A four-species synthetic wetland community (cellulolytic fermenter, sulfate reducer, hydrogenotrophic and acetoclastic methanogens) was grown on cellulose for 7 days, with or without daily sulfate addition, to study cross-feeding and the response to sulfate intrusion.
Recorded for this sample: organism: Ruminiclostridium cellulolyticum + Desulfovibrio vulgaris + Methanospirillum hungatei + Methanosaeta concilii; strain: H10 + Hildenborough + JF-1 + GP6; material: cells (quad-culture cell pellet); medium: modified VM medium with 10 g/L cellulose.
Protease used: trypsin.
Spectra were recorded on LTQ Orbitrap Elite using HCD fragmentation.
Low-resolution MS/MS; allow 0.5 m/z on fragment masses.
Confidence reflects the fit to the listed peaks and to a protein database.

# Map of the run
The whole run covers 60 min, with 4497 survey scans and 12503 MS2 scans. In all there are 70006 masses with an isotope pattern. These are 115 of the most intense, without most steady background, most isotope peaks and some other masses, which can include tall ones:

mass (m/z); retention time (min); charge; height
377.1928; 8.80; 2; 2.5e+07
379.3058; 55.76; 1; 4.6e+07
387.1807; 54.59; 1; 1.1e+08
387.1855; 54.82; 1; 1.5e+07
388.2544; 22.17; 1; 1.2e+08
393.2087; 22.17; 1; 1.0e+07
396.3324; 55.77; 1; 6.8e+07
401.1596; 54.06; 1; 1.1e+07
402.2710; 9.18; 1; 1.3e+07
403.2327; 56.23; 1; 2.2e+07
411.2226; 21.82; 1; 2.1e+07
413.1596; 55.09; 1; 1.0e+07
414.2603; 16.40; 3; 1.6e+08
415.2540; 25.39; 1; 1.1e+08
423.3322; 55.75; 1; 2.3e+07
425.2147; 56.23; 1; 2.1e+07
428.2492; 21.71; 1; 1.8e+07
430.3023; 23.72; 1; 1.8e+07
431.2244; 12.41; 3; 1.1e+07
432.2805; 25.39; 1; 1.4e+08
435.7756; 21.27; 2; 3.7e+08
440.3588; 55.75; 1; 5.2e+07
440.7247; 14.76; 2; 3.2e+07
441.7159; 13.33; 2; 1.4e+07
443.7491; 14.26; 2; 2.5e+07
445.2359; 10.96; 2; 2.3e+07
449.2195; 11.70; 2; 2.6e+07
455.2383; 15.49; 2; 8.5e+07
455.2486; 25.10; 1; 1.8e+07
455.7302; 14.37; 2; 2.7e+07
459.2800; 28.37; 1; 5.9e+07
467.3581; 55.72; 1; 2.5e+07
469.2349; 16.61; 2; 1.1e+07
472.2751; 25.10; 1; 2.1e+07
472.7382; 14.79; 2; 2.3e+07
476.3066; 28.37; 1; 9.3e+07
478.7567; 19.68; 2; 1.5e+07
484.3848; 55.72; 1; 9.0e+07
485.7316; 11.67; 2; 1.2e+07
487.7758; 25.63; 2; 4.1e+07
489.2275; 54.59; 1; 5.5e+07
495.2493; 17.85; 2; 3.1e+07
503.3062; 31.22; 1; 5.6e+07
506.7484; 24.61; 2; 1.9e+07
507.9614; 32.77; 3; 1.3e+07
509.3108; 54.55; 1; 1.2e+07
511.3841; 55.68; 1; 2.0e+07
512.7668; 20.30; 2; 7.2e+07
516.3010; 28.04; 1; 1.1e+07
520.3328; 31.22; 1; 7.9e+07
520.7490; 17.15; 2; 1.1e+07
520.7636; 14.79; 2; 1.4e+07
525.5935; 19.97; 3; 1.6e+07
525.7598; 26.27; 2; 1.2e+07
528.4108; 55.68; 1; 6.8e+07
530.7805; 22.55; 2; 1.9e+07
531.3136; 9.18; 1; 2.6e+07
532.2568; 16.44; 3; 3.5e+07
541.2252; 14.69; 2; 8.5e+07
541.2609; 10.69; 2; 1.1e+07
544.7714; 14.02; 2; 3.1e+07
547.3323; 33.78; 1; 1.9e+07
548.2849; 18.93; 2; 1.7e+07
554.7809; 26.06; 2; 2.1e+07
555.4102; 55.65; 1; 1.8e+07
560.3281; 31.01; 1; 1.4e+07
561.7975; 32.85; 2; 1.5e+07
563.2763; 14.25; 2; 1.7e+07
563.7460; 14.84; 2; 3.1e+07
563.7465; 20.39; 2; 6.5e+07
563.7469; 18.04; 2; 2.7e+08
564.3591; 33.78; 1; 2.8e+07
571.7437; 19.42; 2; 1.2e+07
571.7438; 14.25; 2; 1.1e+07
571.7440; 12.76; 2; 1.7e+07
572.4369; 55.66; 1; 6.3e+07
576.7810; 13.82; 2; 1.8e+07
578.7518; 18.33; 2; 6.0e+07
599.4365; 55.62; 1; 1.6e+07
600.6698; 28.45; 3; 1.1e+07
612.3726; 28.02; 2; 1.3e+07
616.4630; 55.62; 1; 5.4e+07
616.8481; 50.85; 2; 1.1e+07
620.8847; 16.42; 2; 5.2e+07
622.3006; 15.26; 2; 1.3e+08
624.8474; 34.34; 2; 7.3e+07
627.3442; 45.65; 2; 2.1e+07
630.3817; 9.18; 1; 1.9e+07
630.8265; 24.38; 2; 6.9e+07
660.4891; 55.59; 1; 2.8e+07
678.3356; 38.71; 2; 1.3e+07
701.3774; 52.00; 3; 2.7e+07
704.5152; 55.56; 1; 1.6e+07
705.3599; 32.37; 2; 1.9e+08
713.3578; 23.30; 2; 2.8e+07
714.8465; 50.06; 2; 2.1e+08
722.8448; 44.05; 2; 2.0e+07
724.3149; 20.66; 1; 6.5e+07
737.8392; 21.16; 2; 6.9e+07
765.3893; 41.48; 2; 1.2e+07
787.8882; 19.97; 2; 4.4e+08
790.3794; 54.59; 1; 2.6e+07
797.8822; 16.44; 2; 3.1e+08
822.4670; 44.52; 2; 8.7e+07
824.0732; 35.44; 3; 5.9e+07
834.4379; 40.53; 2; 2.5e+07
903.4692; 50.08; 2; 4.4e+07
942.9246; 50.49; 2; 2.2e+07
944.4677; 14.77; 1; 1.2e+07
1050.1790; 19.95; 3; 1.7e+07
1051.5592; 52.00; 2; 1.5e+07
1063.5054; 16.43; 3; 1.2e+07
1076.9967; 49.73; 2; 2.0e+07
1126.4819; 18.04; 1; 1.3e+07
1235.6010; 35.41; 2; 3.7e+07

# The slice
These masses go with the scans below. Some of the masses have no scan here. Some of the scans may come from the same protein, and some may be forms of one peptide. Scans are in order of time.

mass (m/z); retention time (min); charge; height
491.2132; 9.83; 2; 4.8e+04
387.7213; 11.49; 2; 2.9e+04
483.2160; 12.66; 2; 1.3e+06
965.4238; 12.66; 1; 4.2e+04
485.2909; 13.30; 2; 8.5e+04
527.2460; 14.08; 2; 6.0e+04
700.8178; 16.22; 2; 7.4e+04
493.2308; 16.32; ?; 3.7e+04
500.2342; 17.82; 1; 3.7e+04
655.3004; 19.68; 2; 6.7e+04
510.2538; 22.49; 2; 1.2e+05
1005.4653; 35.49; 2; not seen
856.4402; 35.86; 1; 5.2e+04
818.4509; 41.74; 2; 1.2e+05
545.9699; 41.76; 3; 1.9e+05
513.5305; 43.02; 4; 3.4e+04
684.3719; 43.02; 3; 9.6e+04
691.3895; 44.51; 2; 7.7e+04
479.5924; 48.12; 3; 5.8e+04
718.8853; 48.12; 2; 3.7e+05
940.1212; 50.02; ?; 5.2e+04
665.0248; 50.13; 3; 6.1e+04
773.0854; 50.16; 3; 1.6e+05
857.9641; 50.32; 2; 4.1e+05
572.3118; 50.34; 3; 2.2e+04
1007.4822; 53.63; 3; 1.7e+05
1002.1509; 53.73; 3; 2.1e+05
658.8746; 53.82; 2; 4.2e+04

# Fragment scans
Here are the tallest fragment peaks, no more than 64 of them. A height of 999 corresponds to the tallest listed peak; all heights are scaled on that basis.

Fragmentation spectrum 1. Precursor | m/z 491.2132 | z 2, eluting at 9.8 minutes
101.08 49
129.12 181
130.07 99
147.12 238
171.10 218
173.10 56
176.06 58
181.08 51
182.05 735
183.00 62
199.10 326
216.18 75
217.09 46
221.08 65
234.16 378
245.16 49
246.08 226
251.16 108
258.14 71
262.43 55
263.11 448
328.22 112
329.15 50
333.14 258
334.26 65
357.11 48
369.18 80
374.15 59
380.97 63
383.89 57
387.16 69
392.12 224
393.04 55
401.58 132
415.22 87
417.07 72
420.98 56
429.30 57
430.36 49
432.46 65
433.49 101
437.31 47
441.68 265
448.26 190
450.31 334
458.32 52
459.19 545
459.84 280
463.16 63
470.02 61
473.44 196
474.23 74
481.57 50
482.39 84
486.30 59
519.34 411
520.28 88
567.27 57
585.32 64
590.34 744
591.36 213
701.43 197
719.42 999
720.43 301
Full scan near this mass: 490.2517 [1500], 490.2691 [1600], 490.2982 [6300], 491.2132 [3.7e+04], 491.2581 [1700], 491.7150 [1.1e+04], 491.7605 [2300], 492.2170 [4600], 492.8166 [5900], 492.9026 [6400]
Annotation: y1 +K at 147.12; y2 +S at 234.16; y3 +V at 333.14; y4 +D at 448.26; y5 +A at 519.34; y6 +A at 590.34; y7 +E at 719.42; b2 +DM[+15.9949] at 263.11; b3 +E at 392.12; b4 +A at 463.16; y1-H2O at 129.12; y5-H2O++ at 251.16; y7-H2O at 701.43; b2-H2O at 245.16; b2-NH3 at 246.08; b3-H2O at 374.15; precursor-H2O++ at 482.39; b3 13C at 393.04; y5 13C at 520.28; y6 13C at 591.36; y7 13C at 720.43
Assignment: DM[+15.9949]EAADVSK
P(correct): 99%

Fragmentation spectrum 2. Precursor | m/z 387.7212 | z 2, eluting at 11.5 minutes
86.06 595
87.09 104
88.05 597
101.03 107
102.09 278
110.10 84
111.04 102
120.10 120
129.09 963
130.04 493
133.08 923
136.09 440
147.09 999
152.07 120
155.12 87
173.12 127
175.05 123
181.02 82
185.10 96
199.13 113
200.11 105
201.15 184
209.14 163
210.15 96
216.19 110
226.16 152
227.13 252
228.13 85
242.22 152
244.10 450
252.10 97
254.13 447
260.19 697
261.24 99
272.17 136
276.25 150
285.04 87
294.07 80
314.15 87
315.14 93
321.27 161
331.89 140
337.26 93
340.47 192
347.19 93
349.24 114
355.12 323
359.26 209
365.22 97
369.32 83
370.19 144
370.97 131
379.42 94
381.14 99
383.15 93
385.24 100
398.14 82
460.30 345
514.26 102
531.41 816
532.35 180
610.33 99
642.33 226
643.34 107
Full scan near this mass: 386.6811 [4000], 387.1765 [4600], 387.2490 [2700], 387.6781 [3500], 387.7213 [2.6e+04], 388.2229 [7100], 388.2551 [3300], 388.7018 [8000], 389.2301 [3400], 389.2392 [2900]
Annotation: y1 +K at 147.09; y2 +L at 260.19; y3 +V at 359.26; y4 +T at 460.30; y5 +A at 531.41; b2 +DQ at 244.10; b3 +A at 315.14; y1-H2O at 129.09; y2-H2O at 242.22; y6-NH3 at 642.33; b2-H2O at 226.16; b2-NH3 at 227.13; b4-H2O at 398.14; b6-H2O at 610.33; a1 at 88.05; a2 at 216.19; immonium L/I at 86.06; y5 13C at 532.35; y6-NH3 13C at 643.34
Assignment: DQATVLK
P(correct): 99%

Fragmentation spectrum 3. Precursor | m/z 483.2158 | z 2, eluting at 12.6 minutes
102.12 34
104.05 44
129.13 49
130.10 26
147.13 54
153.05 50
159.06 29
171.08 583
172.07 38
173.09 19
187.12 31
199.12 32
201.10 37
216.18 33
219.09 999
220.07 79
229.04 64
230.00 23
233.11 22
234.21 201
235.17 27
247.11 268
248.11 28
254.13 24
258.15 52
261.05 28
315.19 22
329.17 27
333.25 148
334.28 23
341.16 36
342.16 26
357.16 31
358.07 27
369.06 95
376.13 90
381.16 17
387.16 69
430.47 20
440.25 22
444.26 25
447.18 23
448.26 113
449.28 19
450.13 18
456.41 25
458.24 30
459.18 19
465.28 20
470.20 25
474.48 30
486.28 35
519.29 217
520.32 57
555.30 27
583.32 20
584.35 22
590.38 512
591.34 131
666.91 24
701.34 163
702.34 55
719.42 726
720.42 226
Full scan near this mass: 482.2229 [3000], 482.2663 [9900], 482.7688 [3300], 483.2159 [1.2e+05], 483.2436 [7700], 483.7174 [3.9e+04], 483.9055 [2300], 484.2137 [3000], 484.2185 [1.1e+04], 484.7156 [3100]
Compared with scan 1, the neutral mass is about 15.99 Da lighter. The peaks in common include that scan's y1, y2, y3, y4, y5, y6 and y7. Shifted by that mass: that scan's b2 to 247.11, b3 to 376.13, b4 to 447.18.
Annotation: y1 +K at 147.13; y2 +S at 234.21; y3 +V at 333.25; y4 +D at 448.26; y5 +A at 519.29; y6 +A at 590.38; y7 +E at 719.42; b2 +DM at 247.11; b3 +E at 376.13; b4 +A at 447.18; y1-H2O at 129.13; y3-H2O at 315.19; y7-H2O at 701.34; b2-H2O at 229.04; a2 at 219.09; immonium M at 104.05; y4 13C at 449.28; y5 13C at 520.32; y6 13C at 591.34; y7 13C at 720.42
Assignment: DMEAADVSK
P(correct): 99%

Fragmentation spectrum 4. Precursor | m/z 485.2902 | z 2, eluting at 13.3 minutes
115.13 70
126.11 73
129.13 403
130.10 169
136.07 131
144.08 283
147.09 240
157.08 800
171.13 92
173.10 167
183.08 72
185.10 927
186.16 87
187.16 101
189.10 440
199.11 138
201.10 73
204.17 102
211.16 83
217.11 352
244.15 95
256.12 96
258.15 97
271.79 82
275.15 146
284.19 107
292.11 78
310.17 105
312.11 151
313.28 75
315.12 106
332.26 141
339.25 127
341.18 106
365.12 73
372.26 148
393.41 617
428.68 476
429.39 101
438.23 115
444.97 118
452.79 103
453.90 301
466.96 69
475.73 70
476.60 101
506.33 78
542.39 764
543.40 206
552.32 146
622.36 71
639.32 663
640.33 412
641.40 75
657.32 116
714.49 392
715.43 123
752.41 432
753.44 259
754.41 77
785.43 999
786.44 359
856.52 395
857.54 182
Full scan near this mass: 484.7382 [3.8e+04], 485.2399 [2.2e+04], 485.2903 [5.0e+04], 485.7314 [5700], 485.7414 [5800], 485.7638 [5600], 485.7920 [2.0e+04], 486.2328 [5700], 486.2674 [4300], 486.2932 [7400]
Annotation: y1 +K at 147.09; y2 +G at 204.17; y3 +K at 332.26; y5 +PL at 542.39; y5++ at 271.79; y6 +D at 657.32; y7 +G at 714.49; y8 +A at 785.43; y8++ at 393.41; y9 +A at 856.52; y9++ at 428.68; b2 +LA at 185.10; b3 +A at 256.12; y1-H2O at 129.13; y2-NH3 at 187.16; a2 at 157.08; y5 13C at 543.40; y7 13C at 715.43; y8 13C at 786.44; y9 13C at 857.54
Assignment: LAAGDPLKGK
P(correct): 99%

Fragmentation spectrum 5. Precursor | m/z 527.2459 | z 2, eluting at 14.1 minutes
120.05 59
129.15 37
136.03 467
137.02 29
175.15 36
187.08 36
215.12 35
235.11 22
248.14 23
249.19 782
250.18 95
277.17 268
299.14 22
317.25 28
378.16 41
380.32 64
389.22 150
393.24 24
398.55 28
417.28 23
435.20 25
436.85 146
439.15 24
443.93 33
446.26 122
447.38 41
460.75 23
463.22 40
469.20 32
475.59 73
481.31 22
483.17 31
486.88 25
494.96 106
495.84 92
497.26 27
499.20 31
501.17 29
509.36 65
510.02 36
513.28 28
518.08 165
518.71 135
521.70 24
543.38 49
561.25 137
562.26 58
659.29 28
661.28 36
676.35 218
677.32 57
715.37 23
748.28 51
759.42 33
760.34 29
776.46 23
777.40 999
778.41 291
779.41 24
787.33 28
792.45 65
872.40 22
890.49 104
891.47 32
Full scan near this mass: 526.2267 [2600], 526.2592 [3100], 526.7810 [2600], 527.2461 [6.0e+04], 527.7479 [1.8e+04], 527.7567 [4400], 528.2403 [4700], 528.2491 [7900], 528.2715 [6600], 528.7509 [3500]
Annotation: y1 +R at 175.15; y3 +AA at 317.25; y4 +E at 446.26; y5 +D at 561.25; y6 +D at 676.35; y7 +T at 777.40; y7++ at 389.22; y8 +L at 890.49; b2 +YL at 277.17; b3 +T at 378.16; y5-H2O at 543.38; y6-NH3 at 659.29; y7-H2O at 759.42; y8-H2O at 872.40; y8-H2O++ at 436.85; a2 at 249.19; precursor-H2O++ at 518.08; y4 13C at 447.38; y5 13C at 562.26; y6 13C at 677.32; y7 13C at 778.41; y8 13C at 891.47
Assignment: YLTDDEAAR
P(correct): 99%

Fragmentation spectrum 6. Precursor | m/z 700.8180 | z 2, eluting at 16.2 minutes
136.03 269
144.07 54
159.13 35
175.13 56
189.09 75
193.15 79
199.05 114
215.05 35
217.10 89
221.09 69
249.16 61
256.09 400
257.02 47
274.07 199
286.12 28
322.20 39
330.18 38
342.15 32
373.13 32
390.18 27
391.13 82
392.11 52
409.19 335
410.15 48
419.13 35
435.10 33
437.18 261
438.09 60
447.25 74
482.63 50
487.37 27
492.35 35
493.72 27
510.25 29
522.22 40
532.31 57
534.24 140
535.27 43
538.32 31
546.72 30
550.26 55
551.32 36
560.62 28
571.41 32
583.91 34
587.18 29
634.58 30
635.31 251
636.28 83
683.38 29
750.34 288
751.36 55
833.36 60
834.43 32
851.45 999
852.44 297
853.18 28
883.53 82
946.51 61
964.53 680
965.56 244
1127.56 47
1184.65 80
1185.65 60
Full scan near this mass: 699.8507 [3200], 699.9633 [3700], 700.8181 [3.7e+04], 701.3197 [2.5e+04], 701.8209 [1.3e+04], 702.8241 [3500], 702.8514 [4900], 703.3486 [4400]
Annotation: y1 +R at 175.13; y3 +SQ at 390.18; y4 +G at 447.25; y5 +S at 534.24; y6 +T at 635.31; y7 +D at 750.34; y8 +T at 851.45; y9 +I at 964.53; y10 +Y at 1127.56; y11 +G at 1184.65; b2 +DT at 217.10; b3 +G at 274.07; b4 +Y at 437.18; b5 +I at 550.26; y2-NH3 at 286.12; y3-NH3 at 373.13; y8-H2O at 833.36; y9-H2O at 946.51; b2-H2O at 199.05; b3-H2O at 256.09; b4-H2O at 419.13; b5-H2O at 532.31; a2 at 189.09; a4 at 409.19; a5 at 522.22; immonium Y at 136.03; b4 13C at 438.09; y5 13C at 535.27; y6 13C at 636.28; y7 13C at 751.36; y8 13C at 852.44; y9 13C at 965.56; y11 13C at 1185.65
Assignment: DTGYITDTSGSQR
P(correct): 99%

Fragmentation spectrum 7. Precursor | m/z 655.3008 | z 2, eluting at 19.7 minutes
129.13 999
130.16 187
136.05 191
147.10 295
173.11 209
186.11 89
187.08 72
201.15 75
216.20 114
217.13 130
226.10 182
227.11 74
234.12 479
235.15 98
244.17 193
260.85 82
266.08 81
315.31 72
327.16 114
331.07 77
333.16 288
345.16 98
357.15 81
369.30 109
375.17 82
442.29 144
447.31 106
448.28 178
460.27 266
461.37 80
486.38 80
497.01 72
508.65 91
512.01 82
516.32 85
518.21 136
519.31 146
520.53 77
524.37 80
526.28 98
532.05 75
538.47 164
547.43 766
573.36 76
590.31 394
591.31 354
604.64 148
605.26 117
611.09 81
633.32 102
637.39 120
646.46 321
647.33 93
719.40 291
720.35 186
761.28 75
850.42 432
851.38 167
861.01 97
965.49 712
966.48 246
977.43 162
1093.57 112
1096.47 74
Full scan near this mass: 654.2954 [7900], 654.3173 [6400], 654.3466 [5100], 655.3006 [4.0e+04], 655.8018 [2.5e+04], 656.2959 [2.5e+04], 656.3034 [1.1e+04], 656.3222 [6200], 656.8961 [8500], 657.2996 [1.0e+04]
Against scan 3, this peptide measures about 344.17 Da heavier. Recurring here: that scan's y1, y2, y3, y4, y5, y6 and y7.
Annotation: y1 +K at 147.10; y2 +S at 234.12; y3 +V at 333.16; y4 +D at 448.28; y5 +A at 519.31; y6 +A at 590.31; y7 +E at 719.40; y8 +M at 850.42; y9 +D at 965.49; y10 +K at 1093.57; y10++ at 547.43; b2 +TD at 217.13; b3 +K at 345.16; b4 +D at 460.27; b9 at 977.43; y1-H2O at 129.13; y2-H2O at 216.20; y3-H2O at 315.31; b3-H2O at 327.16; b4-H2O at 442.29; precursor-H2O++ at 646.46; b4 13C at 461.37; y8 13C at 851.38; y9 13C at 966.48
Assignment: TDKDMEAADVSK
P(correct): 99%

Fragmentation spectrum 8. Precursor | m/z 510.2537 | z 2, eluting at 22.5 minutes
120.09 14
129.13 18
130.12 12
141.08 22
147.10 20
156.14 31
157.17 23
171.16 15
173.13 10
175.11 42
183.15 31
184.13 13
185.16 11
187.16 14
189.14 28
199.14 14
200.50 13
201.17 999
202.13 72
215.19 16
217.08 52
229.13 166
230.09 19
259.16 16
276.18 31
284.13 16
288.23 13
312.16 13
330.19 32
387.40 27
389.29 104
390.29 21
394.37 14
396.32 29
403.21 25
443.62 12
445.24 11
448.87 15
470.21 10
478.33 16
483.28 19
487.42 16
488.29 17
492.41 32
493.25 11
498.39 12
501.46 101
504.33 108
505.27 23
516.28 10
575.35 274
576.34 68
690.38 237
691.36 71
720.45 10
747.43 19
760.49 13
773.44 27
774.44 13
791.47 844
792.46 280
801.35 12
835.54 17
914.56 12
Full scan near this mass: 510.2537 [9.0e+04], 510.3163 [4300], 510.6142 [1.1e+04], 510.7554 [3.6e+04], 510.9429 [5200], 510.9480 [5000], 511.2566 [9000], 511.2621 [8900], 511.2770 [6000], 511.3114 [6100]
Annotation: y1 +R at 175.11; y2 +T at 276.18; y3 +L at 389.29; y4 +D at 504.33; y5 +A at 575.35; y6 +D at 690.38; y7 +T at 791.47; y7++ at 396.32; b2 +DI at 229.13; b3 +T at 330.19; y7-H2O at 773.44; y7-H2O++ at 387.40; a2 at 201.17; precursor-H2O++ at 501.46; y3 13C at 390.29; y4 13C at 505.27; y5 13C at 576.34; y6 13C at 691.36; y7 13C at 792.46
Assignment: DITDADLTR
P(correct): 99%

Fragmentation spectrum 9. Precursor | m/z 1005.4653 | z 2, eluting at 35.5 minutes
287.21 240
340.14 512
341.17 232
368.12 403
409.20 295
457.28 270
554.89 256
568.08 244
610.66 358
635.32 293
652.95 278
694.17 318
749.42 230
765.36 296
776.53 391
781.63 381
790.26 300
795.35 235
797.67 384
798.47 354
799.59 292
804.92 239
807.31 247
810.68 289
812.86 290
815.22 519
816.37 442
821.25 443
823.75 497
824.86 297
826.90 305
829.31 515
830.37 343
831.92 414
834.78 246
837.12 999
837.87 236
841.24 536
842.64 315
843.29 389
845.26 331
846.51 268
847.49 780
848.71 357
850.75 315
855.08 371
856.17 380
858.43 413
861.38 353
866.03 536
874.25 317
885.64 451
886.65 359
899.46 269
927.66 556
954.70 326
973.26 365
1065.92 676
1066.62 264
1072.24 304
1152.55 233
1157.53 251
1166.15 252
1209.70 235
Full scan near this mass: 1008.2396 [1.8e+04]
Annotation: none
Assignment: unassigned

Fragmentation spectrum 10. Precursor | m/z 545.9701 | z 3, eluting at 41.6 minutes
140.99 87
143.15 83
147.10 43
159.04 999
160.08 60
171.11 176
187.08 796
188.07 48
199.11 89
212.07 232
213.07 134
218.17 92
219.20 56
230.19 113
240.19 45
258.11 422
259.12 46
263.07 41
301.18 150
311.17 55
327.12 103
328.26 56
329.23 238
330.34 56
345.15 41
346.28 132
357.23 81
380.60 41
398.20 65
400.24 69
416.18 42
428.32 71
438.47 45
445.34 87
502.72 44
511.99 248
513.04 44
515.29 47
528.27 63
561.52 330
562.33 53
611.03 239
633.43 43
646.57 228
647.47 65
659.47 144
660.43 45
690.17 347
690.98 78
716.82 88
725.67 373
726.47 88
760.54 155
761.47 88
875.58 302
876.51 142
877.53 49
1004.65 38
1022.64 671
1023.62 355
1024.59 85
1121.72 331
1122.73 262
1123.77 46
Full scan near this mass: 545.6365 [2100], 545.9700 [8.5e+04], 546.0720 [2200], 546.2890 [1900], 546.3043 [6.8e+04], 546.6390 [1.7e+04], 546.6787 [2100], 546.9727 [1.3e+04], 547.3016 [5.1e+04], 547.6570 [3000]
Annotation: y1 +K at 147.10; y2 +A at 218.17; y3 +K at 346.28; y4 +V at 445.34; y6 +LT at 659.47; y7 +T at 760.54; y8 +D at 875.58; y8++ at 438.47; y9 +F at 1022.64; y9++ at 511.99; y10 +V at 1121.72; y10++ at 561.52; y11++ +V at 611.03; y12++ +A at 646.57; y13++ +S at 690.17; y14++ +A at 725.67; b2 +DA at 187.08; b3 +A at 258.11; b4 +S at 345.15; b5 +A at 416.18; b6 +V at 515.29; y3-NH3 at 329.23; y4-NH3 at 428.32; y9-H2O at 1004.65; b3-H2O at 240.19; b4-H2O at 327.12; b5-H2O at 398.20; a2 at 159.04; a3 at 230.19; y6 13C at 660.43; y9 13C at 1023.62; y10 13C at 1122.73
Assignment: DAASAVVFDTLTVKAK
P(correct): 99%

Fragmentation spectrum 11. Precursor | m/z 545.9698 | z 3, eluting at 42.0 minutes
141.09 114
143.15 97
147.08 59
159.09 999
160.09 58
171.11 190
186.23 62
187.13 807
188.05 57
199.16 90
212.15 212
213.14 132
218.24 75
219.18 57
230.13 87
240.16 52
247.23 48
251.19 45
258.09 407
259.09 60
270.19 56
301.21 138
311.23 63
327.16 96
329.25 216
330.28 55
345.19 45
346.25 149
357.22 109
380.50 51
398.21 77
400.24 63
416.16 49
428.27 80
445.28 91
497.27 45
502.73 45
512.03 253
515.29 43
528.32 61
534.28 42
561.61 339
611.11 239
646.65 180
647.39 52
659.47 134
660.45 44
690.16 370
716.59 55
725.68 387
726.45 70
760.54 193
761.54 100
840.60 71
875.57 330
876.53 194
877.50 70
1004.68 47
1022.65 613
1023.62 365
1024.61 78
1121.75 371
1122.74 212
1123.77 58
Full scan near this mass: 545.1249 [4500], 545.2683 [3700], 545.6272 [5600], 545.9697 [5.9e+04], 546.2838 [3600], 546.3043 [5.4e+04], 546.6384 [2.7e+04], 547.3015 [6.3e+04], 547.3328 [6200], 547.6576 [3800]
Same precursor as scan 10 and at about the same time. Recurring here: that scan's y9, y9++, y10, y10++, y11++, y12++, y13++ and y14++.
Annotation: y1 +K at 147.08; y2 +A at 218.24; y3 +K at 346.25; y4 +V at 445.28; y6 +LT at 659.47; y7 +T at 760.54; y8 +D at 875.57; y9 +F at 1022.65; y9++ at 512.03; y10 +V at 1121.75; y10++ at 561.61; y11++ +V at 611.11; y12++ +A at 646.65; y13++ +S at 690.16; y14++ +A at 725.68; b2 +DA at 187.13; b3 +A at 258.09; b4 +S at 345.19; b5 +A at 416.16; b6 +V at 515.29; y3-NH3 at 329.25; y5-H2O at 528.32; y14-H2O++ at 716.59; b3-H2O at 240.16; b4-H2O at 327.16; b5-H2O at 398.21; b6-H2O at 497.27; a2 at 159.09; a3 at 230.13; y6 13C at 660.45; y7 13C at 761.54; y9 13C at 1023.62; y10 13C at 1122.74
Assignment: DAASAVVFDTLTVKAK
P(correct): 99%

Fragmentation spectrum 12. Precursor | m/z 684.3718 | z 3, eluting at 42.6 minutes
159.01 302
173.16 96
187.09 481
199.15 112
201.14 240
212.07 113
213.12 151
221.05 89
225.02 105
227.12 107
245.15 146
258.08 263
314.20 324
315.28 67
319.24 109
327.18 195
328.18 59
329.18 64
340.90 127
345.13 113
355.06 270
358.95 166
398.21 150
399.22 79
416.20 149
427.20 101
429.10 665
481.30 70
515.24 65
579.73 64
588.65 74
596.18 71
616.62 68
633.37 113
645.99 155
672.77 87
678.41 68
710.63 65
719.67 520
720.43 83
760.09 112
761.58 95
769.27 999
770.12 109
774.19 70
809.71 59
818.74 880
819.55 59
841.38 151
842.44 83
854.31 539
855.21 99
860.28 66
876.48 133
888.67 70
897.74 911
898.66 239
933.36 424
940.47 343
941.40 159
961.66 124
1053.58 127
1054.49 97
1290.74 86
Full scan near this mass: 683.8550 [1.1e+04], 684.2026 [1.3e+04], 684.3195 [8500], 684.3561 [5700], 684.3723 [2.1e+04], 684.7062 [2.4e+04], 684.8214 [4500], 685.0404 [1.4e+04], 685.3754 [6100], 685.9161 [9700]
Against scan 10, the neutral mass is about 415.21 Da heavier. Shared peaks include scan 10's b2, b3, b4, b5 and b6. Shifted by that mass, divided by the ion's charge: that scan's y2 to 633.37 (y6 here), y9++ to 719.67 (y13++ here), y10++ to 769.27 (y14++ here), y11++ to 818.74 (y15++ here), y12++ to 854.31 (y16++ here).
Annotation: y3 +ATK at 319.24; y6 +AKD at 633.37; y9 +TVK at 961.66; y9++ at 481.30; y10+++ +L at 358.95; y11++ +T at 588.65; y13++ +FD at 719.67; y14++ +V at 769.27; y15++ +V at 818.74; y16++ +A at 854.31; y17++ +S at 897.74; y18++ +A at 933.36; b2 +DA at 187.09; b3 +A at 258.08; b4 +S at 345.13; b5 +A at 416.20; b6 +V at 515.24; b9 +VFD at 876.48; y14-H2O++ at 760.09; y17-H2O++ at 888.67; b4-H2O at 327.18; b5-H2O at 398.21; a2 at 159.01; y12++ or b13++ at 645.99; y7 or b8 at 761.58; y12 or b13 at 1290.74; precursor-H2O+++ at 678.41
Assignment: DAASAVVFDTLTVKAKDATK
P(correct): 99%

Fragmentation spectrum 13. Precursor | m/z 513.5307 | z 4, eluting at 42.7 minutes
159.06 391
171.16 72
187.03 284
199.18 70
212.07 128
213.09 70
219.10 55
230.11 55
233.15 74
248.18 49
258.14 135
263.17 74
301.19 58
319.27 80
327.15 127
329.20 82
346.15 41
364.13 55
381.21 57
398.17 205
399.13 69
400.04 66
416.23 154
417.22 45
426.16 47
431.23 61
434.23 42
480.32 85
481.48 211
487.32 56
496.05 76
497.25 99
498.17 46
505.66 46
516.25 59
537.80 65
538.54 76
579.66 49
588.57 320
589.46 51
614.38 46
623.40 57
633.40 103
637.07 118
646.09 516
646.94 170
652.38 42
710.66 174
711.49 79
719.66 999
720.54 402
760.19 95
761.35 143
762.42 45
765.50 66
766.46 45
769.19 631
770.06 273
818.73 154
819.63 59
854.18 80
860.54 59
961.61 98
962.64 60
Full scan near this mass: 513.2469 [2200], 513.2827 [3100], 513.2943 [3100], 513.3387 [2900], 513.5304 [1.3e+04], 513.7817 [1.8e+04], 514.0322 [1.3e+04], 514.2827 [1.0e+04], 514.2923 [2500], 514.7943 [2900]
Same neutral mass as scan 12, at another charge and at about the same time. Recurring here: scan 12's y6, y9, y9++, y11++, y13++, y14++, y15++ and y16++.
Annotation: y2 +TK at 248.18; y3 +A at 319.27; y4 +D at 434.23; y6 +AK at 633.40; y8 +VK at 860.54; y9 +T at 961.61; y9++ at 481.48; y11++ +TL at 588.57; y13++ +FD at 719.66; y14++ +V at 769.19; y15++ +V at 818.73; y16++ +A at 854.18; b2 +DA at 187.03; b3 +A at 258.14; b5 +SA at 416.23; b7 +VV at 614.38; y3-H2O at 301.19; y14-H2O++ at 760.19; b4-H2O at 327.15; b5-H2O at 398.17; b6-H2O at 497.25; a2 at 159.06; a6 at 487.32; b10-H2O++ or y13+++ at 480.32; b13-H2O++ or y12-H2O++ at 637.07; y12++ or b13++ at 646.09; b8 or y7 at 761.35; b5-H2O 13C at 399.13; y9 13C at 962.64
Assignment: DAASAVVFDTLTVKAKDATK
P(correct): 99%

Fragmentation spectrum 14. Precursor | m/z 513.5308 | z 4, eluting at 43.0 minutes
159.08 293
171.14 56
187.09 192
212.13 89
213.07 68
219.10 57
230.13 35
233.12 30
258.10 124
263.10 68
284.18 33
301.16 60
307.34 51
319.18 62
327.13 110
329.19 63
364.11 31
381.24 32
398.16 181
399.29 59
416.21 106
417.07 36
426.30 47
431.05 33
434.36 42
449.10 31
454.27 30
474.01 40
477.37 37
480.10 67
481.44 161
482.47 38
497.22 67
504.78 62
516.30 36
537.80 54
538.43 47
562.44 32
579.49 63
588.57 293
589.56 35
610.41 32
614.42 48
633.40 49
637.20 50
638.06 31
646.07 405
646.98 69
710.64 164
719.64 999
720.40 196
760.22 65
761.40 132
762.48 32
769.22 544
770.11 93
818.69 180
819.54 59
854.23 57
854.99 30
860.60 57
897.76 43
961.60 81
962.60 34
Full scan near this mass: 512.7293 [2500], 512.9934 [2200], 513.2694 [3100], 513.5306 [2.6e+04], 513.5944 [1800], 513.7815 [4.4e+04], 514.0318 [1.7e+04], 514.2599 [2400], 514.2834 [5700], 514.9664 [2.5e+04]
The same precursor as scan 13 and at about the same time. Shared peaks include that scan's y6, y8, y9, y9++, y11++, y13++, y14++ and y15++.
Annotation: y3 +ATK at 319.18; y4 +D at 434.36; y5 +K at 562.44; y6 +A at 633.40; y8 +VK at 860.60; y9 +T at 961.60; y9++ at 481.44; y10++ +L at 537.80; y11++ +T at 588.57; y13++ +FD at 719.64; y14++ +V at 769.22; y15++ +V at 818.69; b2 +DA at 187.09; b3 +A at 258.10; b5 +SA at 416.21; b7 +VV at 614.42; y3-H2O at 301.16; b4-H2O at 327.13; b5-H2O at 398.16; b6-H2O at 497.22; a2 at 159.08; y12++ or b13++ at 646.07; b8 or y7 at 761.40; b5-H2O 13C at 399.29; b5 13C at 417.07; y9 13C at 962.60
Assignment: DAASAVVFDTLTVKAKDATK
P(correct): 99%

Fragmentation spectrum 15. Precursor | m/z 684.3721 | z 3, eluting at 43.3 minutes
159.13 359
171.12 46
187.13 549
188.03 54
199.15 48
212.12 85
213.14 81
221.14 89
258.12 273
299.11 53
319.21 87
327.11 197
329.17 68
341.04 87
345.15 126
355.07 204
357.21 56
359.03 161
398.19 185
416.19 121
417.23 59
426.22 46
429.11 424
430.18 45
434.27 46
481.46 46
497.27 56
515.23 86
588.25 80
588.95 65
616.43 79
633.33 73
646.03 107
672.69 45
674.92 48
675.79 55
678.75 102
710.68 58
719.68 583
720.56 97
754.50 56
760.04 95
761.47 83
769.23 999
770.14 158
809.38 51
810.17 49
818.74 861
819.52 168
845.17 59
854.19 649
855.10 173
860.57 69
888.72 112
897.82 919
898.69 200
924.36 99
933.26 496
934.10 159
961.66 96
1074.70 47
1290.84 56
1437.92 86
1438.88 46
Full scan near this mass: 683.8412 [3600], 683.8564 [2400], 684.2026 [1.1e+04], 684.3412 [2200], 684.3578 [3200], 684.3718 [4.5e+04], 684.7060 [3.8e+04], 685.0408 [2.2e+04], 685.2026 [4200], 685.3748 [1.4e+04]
Same neutral mass as scan 14, at another charge and at about the same time. The peaks in common include scan 14's y4, y6, y8, y9, y9++, y13++, y14++ and y15++.
Annotation: y3 +ATK at 319.21; y4 +D at 434.27; y6 +AK at 633.33; y8 +VK at 860.57; y9 +T at 961.66; y9++ at 481.46; y10 +L at 1074.70; y10+++ at 359.03; y13 +FDT at 1437.92; y13++ at 719.68; y14++ +V at 769.23; y15++ +V at 818.74; y16++ +A at 854.19; y17++ +S at 897.82; y18++ +A at 933.26; b2 +DA at 187.13; b3 +A at 258.12; b4 +S at 345.15; b5 +A at 416.19; b6 +V at 515.23; y14-H2O++ at 760.04; y16-H2O++ at 845.17; y17-H2O++ at 888.72; b4-H2O at 327.11; b5-H2O at 398.19; b6-H2O at 497.27; a2 at 159.13; y12++ or b13++ at 646.03; y7 or b8 at 761.47; precursor-H2O+++ at 678.75; y13 13C at 1438.88
Assignment: DAASAVVFDTLTVKAKDATK
P(correct): 99%

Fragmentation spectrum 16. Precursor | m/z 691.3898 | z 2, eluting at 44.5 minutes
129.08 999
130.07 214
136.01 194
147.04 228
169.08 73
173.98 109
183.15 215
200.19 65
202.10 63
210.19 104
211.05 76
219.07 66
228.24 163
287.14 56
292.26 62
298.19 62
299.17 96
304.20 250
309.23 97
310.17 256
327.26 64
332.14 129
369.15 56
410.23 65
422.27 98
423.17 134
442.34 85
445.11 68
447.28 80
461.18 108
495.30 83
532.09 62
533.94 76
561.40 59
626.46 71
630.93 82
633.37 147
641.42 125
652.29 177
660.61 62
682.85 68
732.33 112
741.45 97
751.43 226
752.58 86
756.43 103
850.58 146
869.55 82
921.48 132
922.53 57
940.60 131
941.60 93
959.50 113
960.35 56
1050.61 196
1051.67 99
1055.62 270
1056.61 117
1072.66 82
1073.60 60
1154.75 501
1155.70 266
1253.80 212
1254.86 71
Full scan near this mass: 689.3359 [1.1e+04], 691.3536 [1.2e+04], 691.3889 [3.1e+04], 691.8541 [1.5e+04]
Annotation: y1 +K at 147.04; y2 +Y at 310.17; y3 +L at 423.17; y9 at 1154.75; y10 +V at 1253.80; b2 +QV at 228.24; b8 at 959.50; b9 +L at 1072.66; y1-H2O at 129.08; y2-H2O at 292.26; b2-H2O at 210.19; b9-NH3 at 1055.62; a2 at 200.19; immonium Y at 136.01; b8 13C at 960.35; b9-NH3 13C at 1056.61; b9 13C at 1073.60; y9 13C at 1155.70; y10 13C at 1254.86
Assignment: QVYTKIPELYK
P(correct): 85%
Other contenders: PLVKKYDDLYK 5%
The evidence is split between these peptides.

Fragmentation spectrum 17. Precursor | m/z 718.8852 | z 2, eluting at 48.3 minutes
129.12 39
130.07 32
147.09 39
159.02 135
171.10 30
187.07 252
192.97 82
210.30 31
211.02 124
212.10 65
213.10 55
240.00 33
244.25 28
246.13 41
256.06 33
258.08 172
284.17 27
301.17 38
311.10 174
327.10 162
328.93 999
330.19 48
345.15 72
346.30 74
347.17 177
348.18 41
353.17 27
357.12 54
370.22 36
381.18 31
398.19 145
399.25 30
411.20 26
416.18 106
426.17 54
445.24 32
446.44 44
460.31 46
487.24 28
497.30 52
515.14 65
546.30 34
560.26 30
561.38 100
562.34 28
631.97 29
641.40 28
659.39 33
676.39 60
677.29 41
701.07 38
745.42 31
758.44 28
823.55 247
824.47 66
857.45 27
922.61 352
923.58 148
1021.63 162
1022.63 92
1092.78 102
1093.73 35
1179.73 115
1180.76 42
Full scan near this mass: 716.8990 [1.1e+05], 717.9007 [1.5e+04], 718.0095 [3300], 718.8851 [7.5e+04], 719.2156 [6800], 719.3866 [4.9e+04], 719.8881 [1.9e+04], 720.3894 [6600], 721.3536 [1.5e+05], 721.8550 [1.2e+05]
Relative to scan 11, the neutral mass is about 199.13 Da lighter. Shared peaks include scan 11's b2, b3, b4, b5, b6 and y1. Moved by the same mass: scan 11's y4 to 246.13 (y2 here), y6 to 460.31 (y4 here), y7 to 561.38 (y5 here), y8 to 676.39 (y6 here), y9 to 823.55 (y7 here).
Annotation: y1 +K at 147.09; y2 +V at 246.13; y3 +T at 347.17; y4 +L at 460.31; y5 +T at 561.38; y6 +D at 676.39; y7 +F at 823.55; y8 +V at 922.61; y9 +V at 1021.63; y10 +A at 1092.78; y11 +S at 1179.73; b2 +DA at 187.07; b3 +A at 258.08; b4 +S at 345.15; b5 +A at 416.18; b6 +V at 515.14; y1-H2O at 129.12; y3-NH3 at 330.19; y6-NH3 at 659.39; b4-H2O at 327.10; b5-H2O at 398.19; b6-H2O at 497.30; a2 at 159.02; a6 at 487.24; b5-H2O 13C at 399.25; y5 13C at 562.34; y7 13C at 824.47; y8 13C at 923.58; y9 13C at 1022.63; y10 13C at 1093.73; y11 13C at 1180.76
Assignment: DAASAVVFDTLTVK
P(correct): 99%

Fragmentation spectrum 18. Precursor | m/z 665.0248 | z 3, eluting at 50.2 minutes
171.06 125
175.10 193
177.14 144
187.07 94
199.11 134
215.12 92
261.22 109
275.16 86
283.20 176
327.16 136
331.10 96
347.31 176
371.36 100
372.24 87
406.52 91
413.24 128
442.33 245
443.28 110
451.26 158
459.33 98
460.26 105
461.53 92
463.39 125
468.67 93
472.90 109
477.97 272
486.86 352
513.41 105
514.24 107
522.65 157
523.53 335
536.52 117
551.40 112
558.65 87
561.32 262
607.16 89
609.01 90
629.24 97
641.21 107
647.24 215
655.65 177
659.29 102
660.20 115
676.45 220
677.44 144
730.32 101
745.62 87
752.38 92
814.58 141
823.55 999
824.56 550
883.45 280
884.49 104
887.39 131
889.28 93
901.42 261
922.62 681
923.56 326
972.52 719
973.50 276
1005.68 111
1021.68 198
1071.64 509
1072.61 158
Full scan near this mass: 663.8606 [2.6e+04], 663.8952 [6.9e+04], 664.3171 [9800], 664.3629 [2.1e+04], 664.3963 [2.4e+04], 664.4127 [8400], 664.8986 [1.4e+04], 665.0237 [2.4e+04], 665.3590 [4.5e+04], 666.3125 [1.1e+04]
Compared with scan 17, the neutral mass is about 556.30 Da heavier. Recurring here: scan 17's y3, y4, y5, y6, y7, y8 and y9. Shifted by that mass: scan 17's b3 to 814.58 (b8 here), b4 to 901.42 (b9 here), b5 to 972.52 (b10 here), b6 to 1071.64 (b11 here).
Annotation: y3 +TVK at 347.31; y4 +L at 460.26; y5 +T at 561.32; y6 +D at 676.45; y7 +F at 823.55; y8 +V at 922.62; y9 +V at 1021.68; b2 +AD at 187.07; b8 at 814.58; b9 +S at 901.42; b9++ at 451.26; b10 +A at 972.52; b10++ at 486.86; b11 +V at 1071.64; b11++ at 536.52; b10-H2O++ at 477.97; y4-H2O or b9-H2O++ at 442.33; y7 13C at 824.56; y8 13C at 923.56; b10 13C at 973.50; b11 13C at 1072.61
Assignment: ADLTRDAASAVVFDTLTVK
P(correct): 99%

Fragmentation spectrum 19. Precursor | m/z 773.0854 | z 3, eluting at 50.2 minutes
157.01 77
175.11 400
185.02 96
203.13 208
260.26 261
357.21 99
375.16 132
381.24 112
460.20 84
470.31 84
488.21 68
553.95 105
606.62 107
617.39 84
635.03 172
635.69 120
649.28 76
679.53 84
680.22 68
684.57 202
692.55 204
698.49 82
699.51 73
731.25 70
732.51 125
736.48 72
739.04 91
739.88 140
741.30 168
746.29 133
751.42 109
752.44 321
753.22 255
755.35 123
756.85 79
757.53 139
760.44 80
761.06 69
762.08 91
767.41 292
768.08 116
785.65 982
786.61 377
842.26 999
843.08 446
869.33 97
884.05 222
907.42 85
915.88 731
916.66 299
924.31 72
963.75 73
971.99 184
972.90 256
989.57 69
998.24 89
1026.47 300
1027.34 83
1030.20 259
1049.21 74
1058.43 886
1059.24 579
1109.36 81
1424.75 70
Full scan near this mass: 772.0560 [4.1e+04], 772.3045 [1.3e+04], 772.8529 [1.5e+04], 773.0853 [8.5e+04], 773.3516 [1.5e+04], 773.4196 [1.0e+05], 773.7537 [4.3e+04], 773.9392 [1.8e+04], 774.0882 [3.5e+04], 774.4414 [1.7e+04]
Annotation: y2 +LK at 260.26; y12++ at 635.03; y13++ +D at 692.55; y14++ +E at 756.85; y15++ +G at 785.65; y16++ +L at 842.26; y17++ +M[+15.9949] at 915.88; y18++ +L at 971.99; y20++ +GD at 1058.43; b2 +TT at 203.13; b4 +GD at 375.16; b5 +L at 488.21; b14++ at 746.29; b2-H2O at 185.02; b4-H2O at 357.21; b5-H2O at 470.31; b6-H2O at 617.39; a2 at 175.11; a5 at 460.20; precursor-H2O+++ at 767.41
Assignment: TTGDLM[+15.9949]LGEDLTRAQGAVLVLK
P(correct): 99%

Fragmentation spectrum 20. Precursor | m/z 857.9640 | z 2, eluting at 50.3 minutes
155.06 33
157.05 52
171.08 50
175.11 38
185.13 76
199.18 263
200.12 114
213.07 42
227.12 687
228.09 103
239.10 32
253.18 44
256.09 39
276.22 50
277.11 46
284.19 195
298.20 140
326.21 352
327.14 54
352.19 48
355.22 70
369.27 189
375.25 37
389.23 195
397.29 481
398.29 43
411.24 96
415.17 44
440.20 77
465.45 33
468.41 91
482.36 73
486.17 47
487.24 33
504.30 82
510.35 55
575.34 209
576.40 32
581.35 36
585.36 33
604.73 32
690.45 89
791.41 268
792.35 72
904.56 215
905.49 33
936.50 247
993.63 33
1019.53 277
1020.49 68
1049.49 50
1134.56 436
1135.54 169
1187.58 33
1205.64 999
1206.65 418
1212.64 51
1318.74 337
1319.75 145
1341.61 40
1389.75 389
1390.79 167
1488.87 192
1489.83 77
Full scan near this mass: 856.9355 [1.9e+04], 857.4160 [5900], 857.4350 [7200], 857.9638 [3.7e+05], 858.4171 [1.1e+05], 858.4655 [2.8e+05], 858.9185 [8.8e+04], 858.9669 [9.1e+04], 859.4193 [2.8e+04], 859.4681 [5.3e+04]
Compared with scan 8, the neutral mass is about 695.42 Da heavier. The peaks in common include scan 8's y1, y2, y3, y4, y5, y6 and y7.
Annotation: y1 +R at 175.11; y2 +T at 276.22; y3 +L at 389.23; y4 +D at 504.30; y5 +A at 575.34; y6 +D at 690.45; y7 +T at 791.41; y8 +I at 904.56; y9 +D at 1019.53; y10 +D at 1134.56; y11 +A at 1205.64; y12 +I at 1318.74; y13 +A at 1389.75; y14 +V at 1488.87; b2 +IL at 227.12; b3 +V at 326.21; b4 +A at 397.29; b5 +I at 510.35; b6 +A at 581.35; y1-H2O at 157.05; y11-H2O at 1187.58; a2 at 199.18; a3 at 298.20; a4 at 369.27; a5 at 482.36; b4 13C at 398.29; y5 13C at 576.40; y7 13C at 792.35; y8 13C at 905.49; y9 13C at 1020.49; y10 13C at 1135.54; y11 13C at 1206.65; y12 13C at 1319.75; y13 13C at 1390.79; y14 13C at 1489.83
Assignment: ILVAIADDITDADLTR
P(correct): 99%

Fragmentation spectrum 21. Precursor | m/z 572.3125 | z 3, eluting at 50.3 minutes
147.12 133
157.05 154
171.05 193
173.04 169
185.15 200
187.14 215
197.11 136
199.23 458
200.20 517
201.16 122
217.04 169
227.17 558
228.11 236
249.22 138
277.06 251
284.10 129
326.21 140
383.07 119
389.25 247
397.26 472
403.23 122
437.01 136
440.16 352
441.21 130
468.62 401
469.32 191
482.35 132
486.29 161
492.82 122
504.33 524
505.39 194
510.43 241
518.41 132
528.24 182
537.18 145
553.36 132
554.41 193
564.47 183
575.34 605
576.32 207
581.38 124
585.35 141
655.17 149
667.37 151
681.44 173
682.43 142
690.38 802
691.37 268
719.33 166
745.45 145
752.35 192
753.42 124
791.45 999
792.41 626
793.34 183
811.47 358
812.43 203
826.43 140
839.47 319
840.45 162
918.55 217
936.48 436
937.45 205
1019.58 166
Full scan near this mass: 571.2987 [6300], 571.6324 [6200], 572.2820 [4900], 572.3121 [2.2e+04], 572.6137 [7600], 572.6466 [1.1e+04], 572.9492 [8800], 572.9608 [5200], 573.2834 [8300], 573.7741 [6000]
Same neutral mass as scan 20, at another charge and at about the same time. Shared peaks include scan 20's b3, b6, y3, y4, y5, y6, y7 and y9.
Annotation: y3 +LTR at 389.25; y4 +D at 504.33; y5 +A at 575.34; y6 +D at 690.38; y7 +T at 791.45; y9 +DI at 1019.58; b2 +IL at 227.17; b3 +V at 326.21; b6 +AIA at 581.38; b8 +DD at 811.47; y4-H2O at 486.29; a2 at 199.23; b4 or b8-H2O++ at 397.26; b5 or y9++ at 510.43; y4 13C at 505.39; y5 13C at 576.32; y6 13C at 691.37; y7 13C at 792.41; b8 13C at 812.43
Assignment: ILVAIADDITDADLTR
P(correct): 99%

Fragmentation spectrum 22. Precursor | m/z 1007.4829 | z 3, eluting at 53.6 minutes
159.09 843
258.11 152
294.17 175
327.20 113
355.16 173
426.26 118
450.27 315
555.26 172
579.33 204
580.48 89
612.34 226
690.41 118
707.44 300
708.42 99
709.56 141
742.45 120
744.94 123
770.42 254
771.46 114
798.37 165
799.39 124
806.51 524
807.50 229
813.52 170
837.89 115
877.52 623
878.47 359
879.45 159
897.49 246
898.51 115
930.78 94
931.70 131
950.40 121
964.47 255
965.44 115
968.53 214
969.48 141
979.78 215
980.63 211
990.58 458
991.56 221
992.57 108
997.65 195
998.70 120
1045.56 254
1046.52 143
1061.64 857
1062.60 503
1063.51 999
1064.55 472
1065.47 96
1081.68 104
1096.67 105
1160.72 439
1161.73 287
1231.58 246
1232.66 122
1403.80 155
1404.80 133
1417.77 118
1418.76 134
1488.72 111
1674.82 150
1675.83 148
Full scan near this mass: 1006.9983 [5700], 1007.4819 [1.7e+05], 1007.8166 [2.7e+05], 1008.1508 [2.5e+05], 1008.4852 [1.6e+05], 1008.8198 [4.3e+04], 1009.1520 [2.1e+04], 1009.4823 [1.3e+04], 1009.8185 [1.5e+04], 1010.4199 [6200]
Annotation: y2 +M[+15.9949]K at 294.17; y4 +GV at 450.27; y5 +E at 579.33; y6 +Q at 707.44; y7 +V at 806.51; y8 +A at 877.52; y9 +L at 990.58; y10 +A at 1061.64; y11 +V at 1160.72; y13 +GW at 1403.80; y18++ at 979.78; y26++ at 1418.76; b9 at 964.47; b10 +V at 1063.51; b12 +PA at 1231.58; b13 +W at 1417.77; b13++ at 709.56; b14 +A at 1488.72; b14++ at 744.94; b16 +EG at 1674.82; b16++ at 837.89; y6-NH3 at 690.41; b10-H2O at 1045.56; immonium W at 159.09; y5 13C at 580.48; y6 13C at 708.42; y7 13C at 807.50; y8 13C at 878.47; b9 13C at 965.44; y9 13C at 991.56; b10-H2O 13C at 1046.52; y10 13C at 1062.60; b10 13C at 1064.55; y11 13C at 1161.73; b12 13C at 1232.66; y13 13C at 1404.80; b16 13C at 1675.83
Assignment: IASFDDADEVPAWAEGWVALAVQEGVM[+15.9949]K
P(correct): 99%

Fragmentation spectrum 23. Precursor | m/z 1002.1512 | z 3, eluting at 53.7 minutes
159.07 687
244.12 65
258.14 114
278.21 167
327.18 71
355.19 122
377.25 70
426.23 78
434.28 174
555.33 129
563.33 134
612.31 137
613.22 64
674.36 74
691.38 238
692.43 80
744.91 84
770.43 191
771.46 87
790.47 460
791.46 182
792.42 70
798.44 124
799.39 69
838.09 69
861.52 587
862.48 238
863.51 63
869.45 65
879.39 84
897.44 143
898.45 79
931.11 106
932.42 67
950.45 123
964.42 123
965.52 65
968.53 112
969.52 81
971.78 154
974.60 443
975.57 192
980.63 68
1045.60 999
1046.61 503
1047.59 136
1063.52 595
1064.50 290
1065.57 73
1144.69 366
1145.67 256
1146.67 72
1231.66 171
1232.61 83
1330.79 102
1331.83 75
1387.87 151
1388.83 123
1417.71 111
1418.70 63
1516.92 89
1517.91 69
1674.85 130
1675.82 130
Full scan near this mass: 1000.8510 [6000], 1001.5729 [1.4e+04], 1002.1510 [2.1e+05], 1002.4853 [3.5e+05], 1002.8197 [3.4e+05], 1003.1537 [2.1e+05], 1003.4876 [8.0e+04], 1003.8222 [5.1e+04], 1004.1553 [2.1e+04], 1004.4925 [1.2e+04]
Against scan 22, the neutral mass is about 16.00 Da lighter. The peaks in common include scan 22's b9, b10, b12, b13, b14++, b16 and b16++. Moved by the same mass: that scan's y2 to 278.21, y4 to 434.28, y5 to 563.33, y6 to 691.38, y7 to 790.47.
Annotation: y2 +MK at 278.21; y3 +V at 377.25; y4 +G at 434.28; y5 +E at 563.33; y6 +Q at 691.38; y7 +V at 790.47; y8 +A at 861.52; y9 +L at 974.60; y10 +A at 1045.60; y11 +V at 1144.69; y12 +W at 1330.79; y13 +G at 1387.87; y14 +E at 1516.92; b9 at 964.42; b10 +V at 1063.52; b12 +PA at 1231.66; b13 +W at 1417.71; b14++ +A at 744.91; b16 +EG at 1674.85; b16++ at 838.09; b17++ +W at 931.11; b18++ +V at 980.63; y6-NH3 at 674.36; a3 at 244.12; y18++ or b18-H2O++ at 971.78; immonium W at 159.07; y6 13C at 692.43; y7 13C at 791.46; y8 13C at 862.48; b9 13C at 965.52; y9 13C at 975.57; y10 13C at 1046.61; b10 13C at 1064.50; y11 13C at 1145.67; b12 13C at 1232.61; y12 13C at 1331.83; y13 13C at 1388.83; b13 13C at 1418.70; y14 13C at 1517.91; b16 13C at 1675.82
Assignment: IASFDDADEVPAWAEGWVALAVQEGVMK
P(correct): 99%

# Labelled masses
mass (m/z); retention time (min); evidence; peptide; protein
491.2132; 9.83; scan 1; DM[+15.9949]EAADVSK; SLH domain-containing protein (B8I1Q1)
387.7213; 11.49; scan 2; DQATVLK; SLH domain-containing protein (B8I1Q1)
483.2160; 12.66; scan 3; DMEAADVSK; SLH domain-containing protein (B8I1Q1)
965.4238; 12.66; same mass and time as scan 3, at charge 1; DMEAADVSK; SLH domain-containing protein (B8I1Q1)
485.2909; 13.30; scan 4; LAAGDPLKGK; SLH domain-containing protein (B8I1Q1)
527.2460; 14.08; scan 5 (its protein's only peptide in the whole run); YLTDDEAAR; Class II aldolase/adducin family protein (B8I0S1) (rests on one peptide)
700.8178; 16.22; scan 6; DTGYITDTSGSQR; IstB domain protein ATP-binding protein (B8I3V2)
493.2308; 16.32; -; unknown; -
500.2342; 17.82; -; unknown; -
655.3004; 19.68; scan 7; TDKDMEAADVSK; SLH domain-containing protein (B8I1Q1)
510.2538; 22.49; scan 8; DITDADLTR; SLH domain-containing protein (B8I1Q1)
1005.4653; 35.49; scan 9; unknown; -
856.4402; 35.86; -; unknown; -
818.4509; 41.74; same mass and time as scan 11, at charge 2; DAASAVVFDTLTVKAK; SLH domain-containing protein (B8I1Q1)
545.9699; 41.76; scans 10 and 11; DAASAVVFDTLTVKAK; SLH domain-containing protein (B8I1Q1)
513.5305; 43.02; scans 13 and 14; DAASAVVFDTLTVKAKDATK; SLH domain-containing protein (B8I1Q1)
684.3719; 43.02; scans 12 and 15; DAASAVVFDTLTVKAKDATK; SLH domain-containing protein (B8I1Q1)
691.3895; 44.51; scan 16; QVYTKIPELYK; IstB domain protein ATP-binding protein (B8I3V2)
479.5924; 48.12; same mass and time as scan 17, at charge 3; DAASAVVFDTLTVK; SLH domain-containing protein (B8I1Q1)
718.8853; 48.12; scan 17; DAASAVVFDTLTVK; SLH domain-containing protein (B8I1Q1)
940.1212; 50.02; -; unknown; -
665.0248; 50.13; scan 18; ADLTRDAASAVVFDTLTVK; SLH domain-containing protein (B8I1Q1)
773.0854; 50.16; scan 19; TTGDLM[+15.9949]LGEDLTRAQGAVLVLK; SLH domain-containing protein (B8I1Q1)
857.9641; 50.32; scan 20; ILVAIADDITDADLTR; SLH domain-containing protein (B8I1Q1)
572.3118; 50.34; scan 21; ILVAIADDITDADLTR; SLH domain-containing protein (B8I1Q1)
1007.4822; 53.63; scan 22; IASFDDADEVPAWAEGWVALAVQEGVM[+15.9949]K; SLH domain-containing protein (B8I1Q1)
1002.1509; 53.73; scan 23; IASFDDADEVPAWAEGWVALAVQEGVMK; SLH domain-containing protein (B8I1Q1)
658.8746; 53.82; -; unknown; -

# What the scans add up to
- Scans 1, 2, 3, 4, 7, 8, 10, 11, 12, 13, 14, 15, 17, 18, 19, 20, 21, 22 and 23: 12 peptides of SLH domain-containing protein (Ccel_3398, B8I1Q1). These scans cover residues 35-41, 50-71, 77-116, 122-131 and 164-199 of its 974 residues.
- Scans 6 and 16: 2 peptides of IstB domain protein ATP-binding protein (Ccel_0041, B8I3V2). These scans cover residues 30-40 and 106-118 of its 337 residues.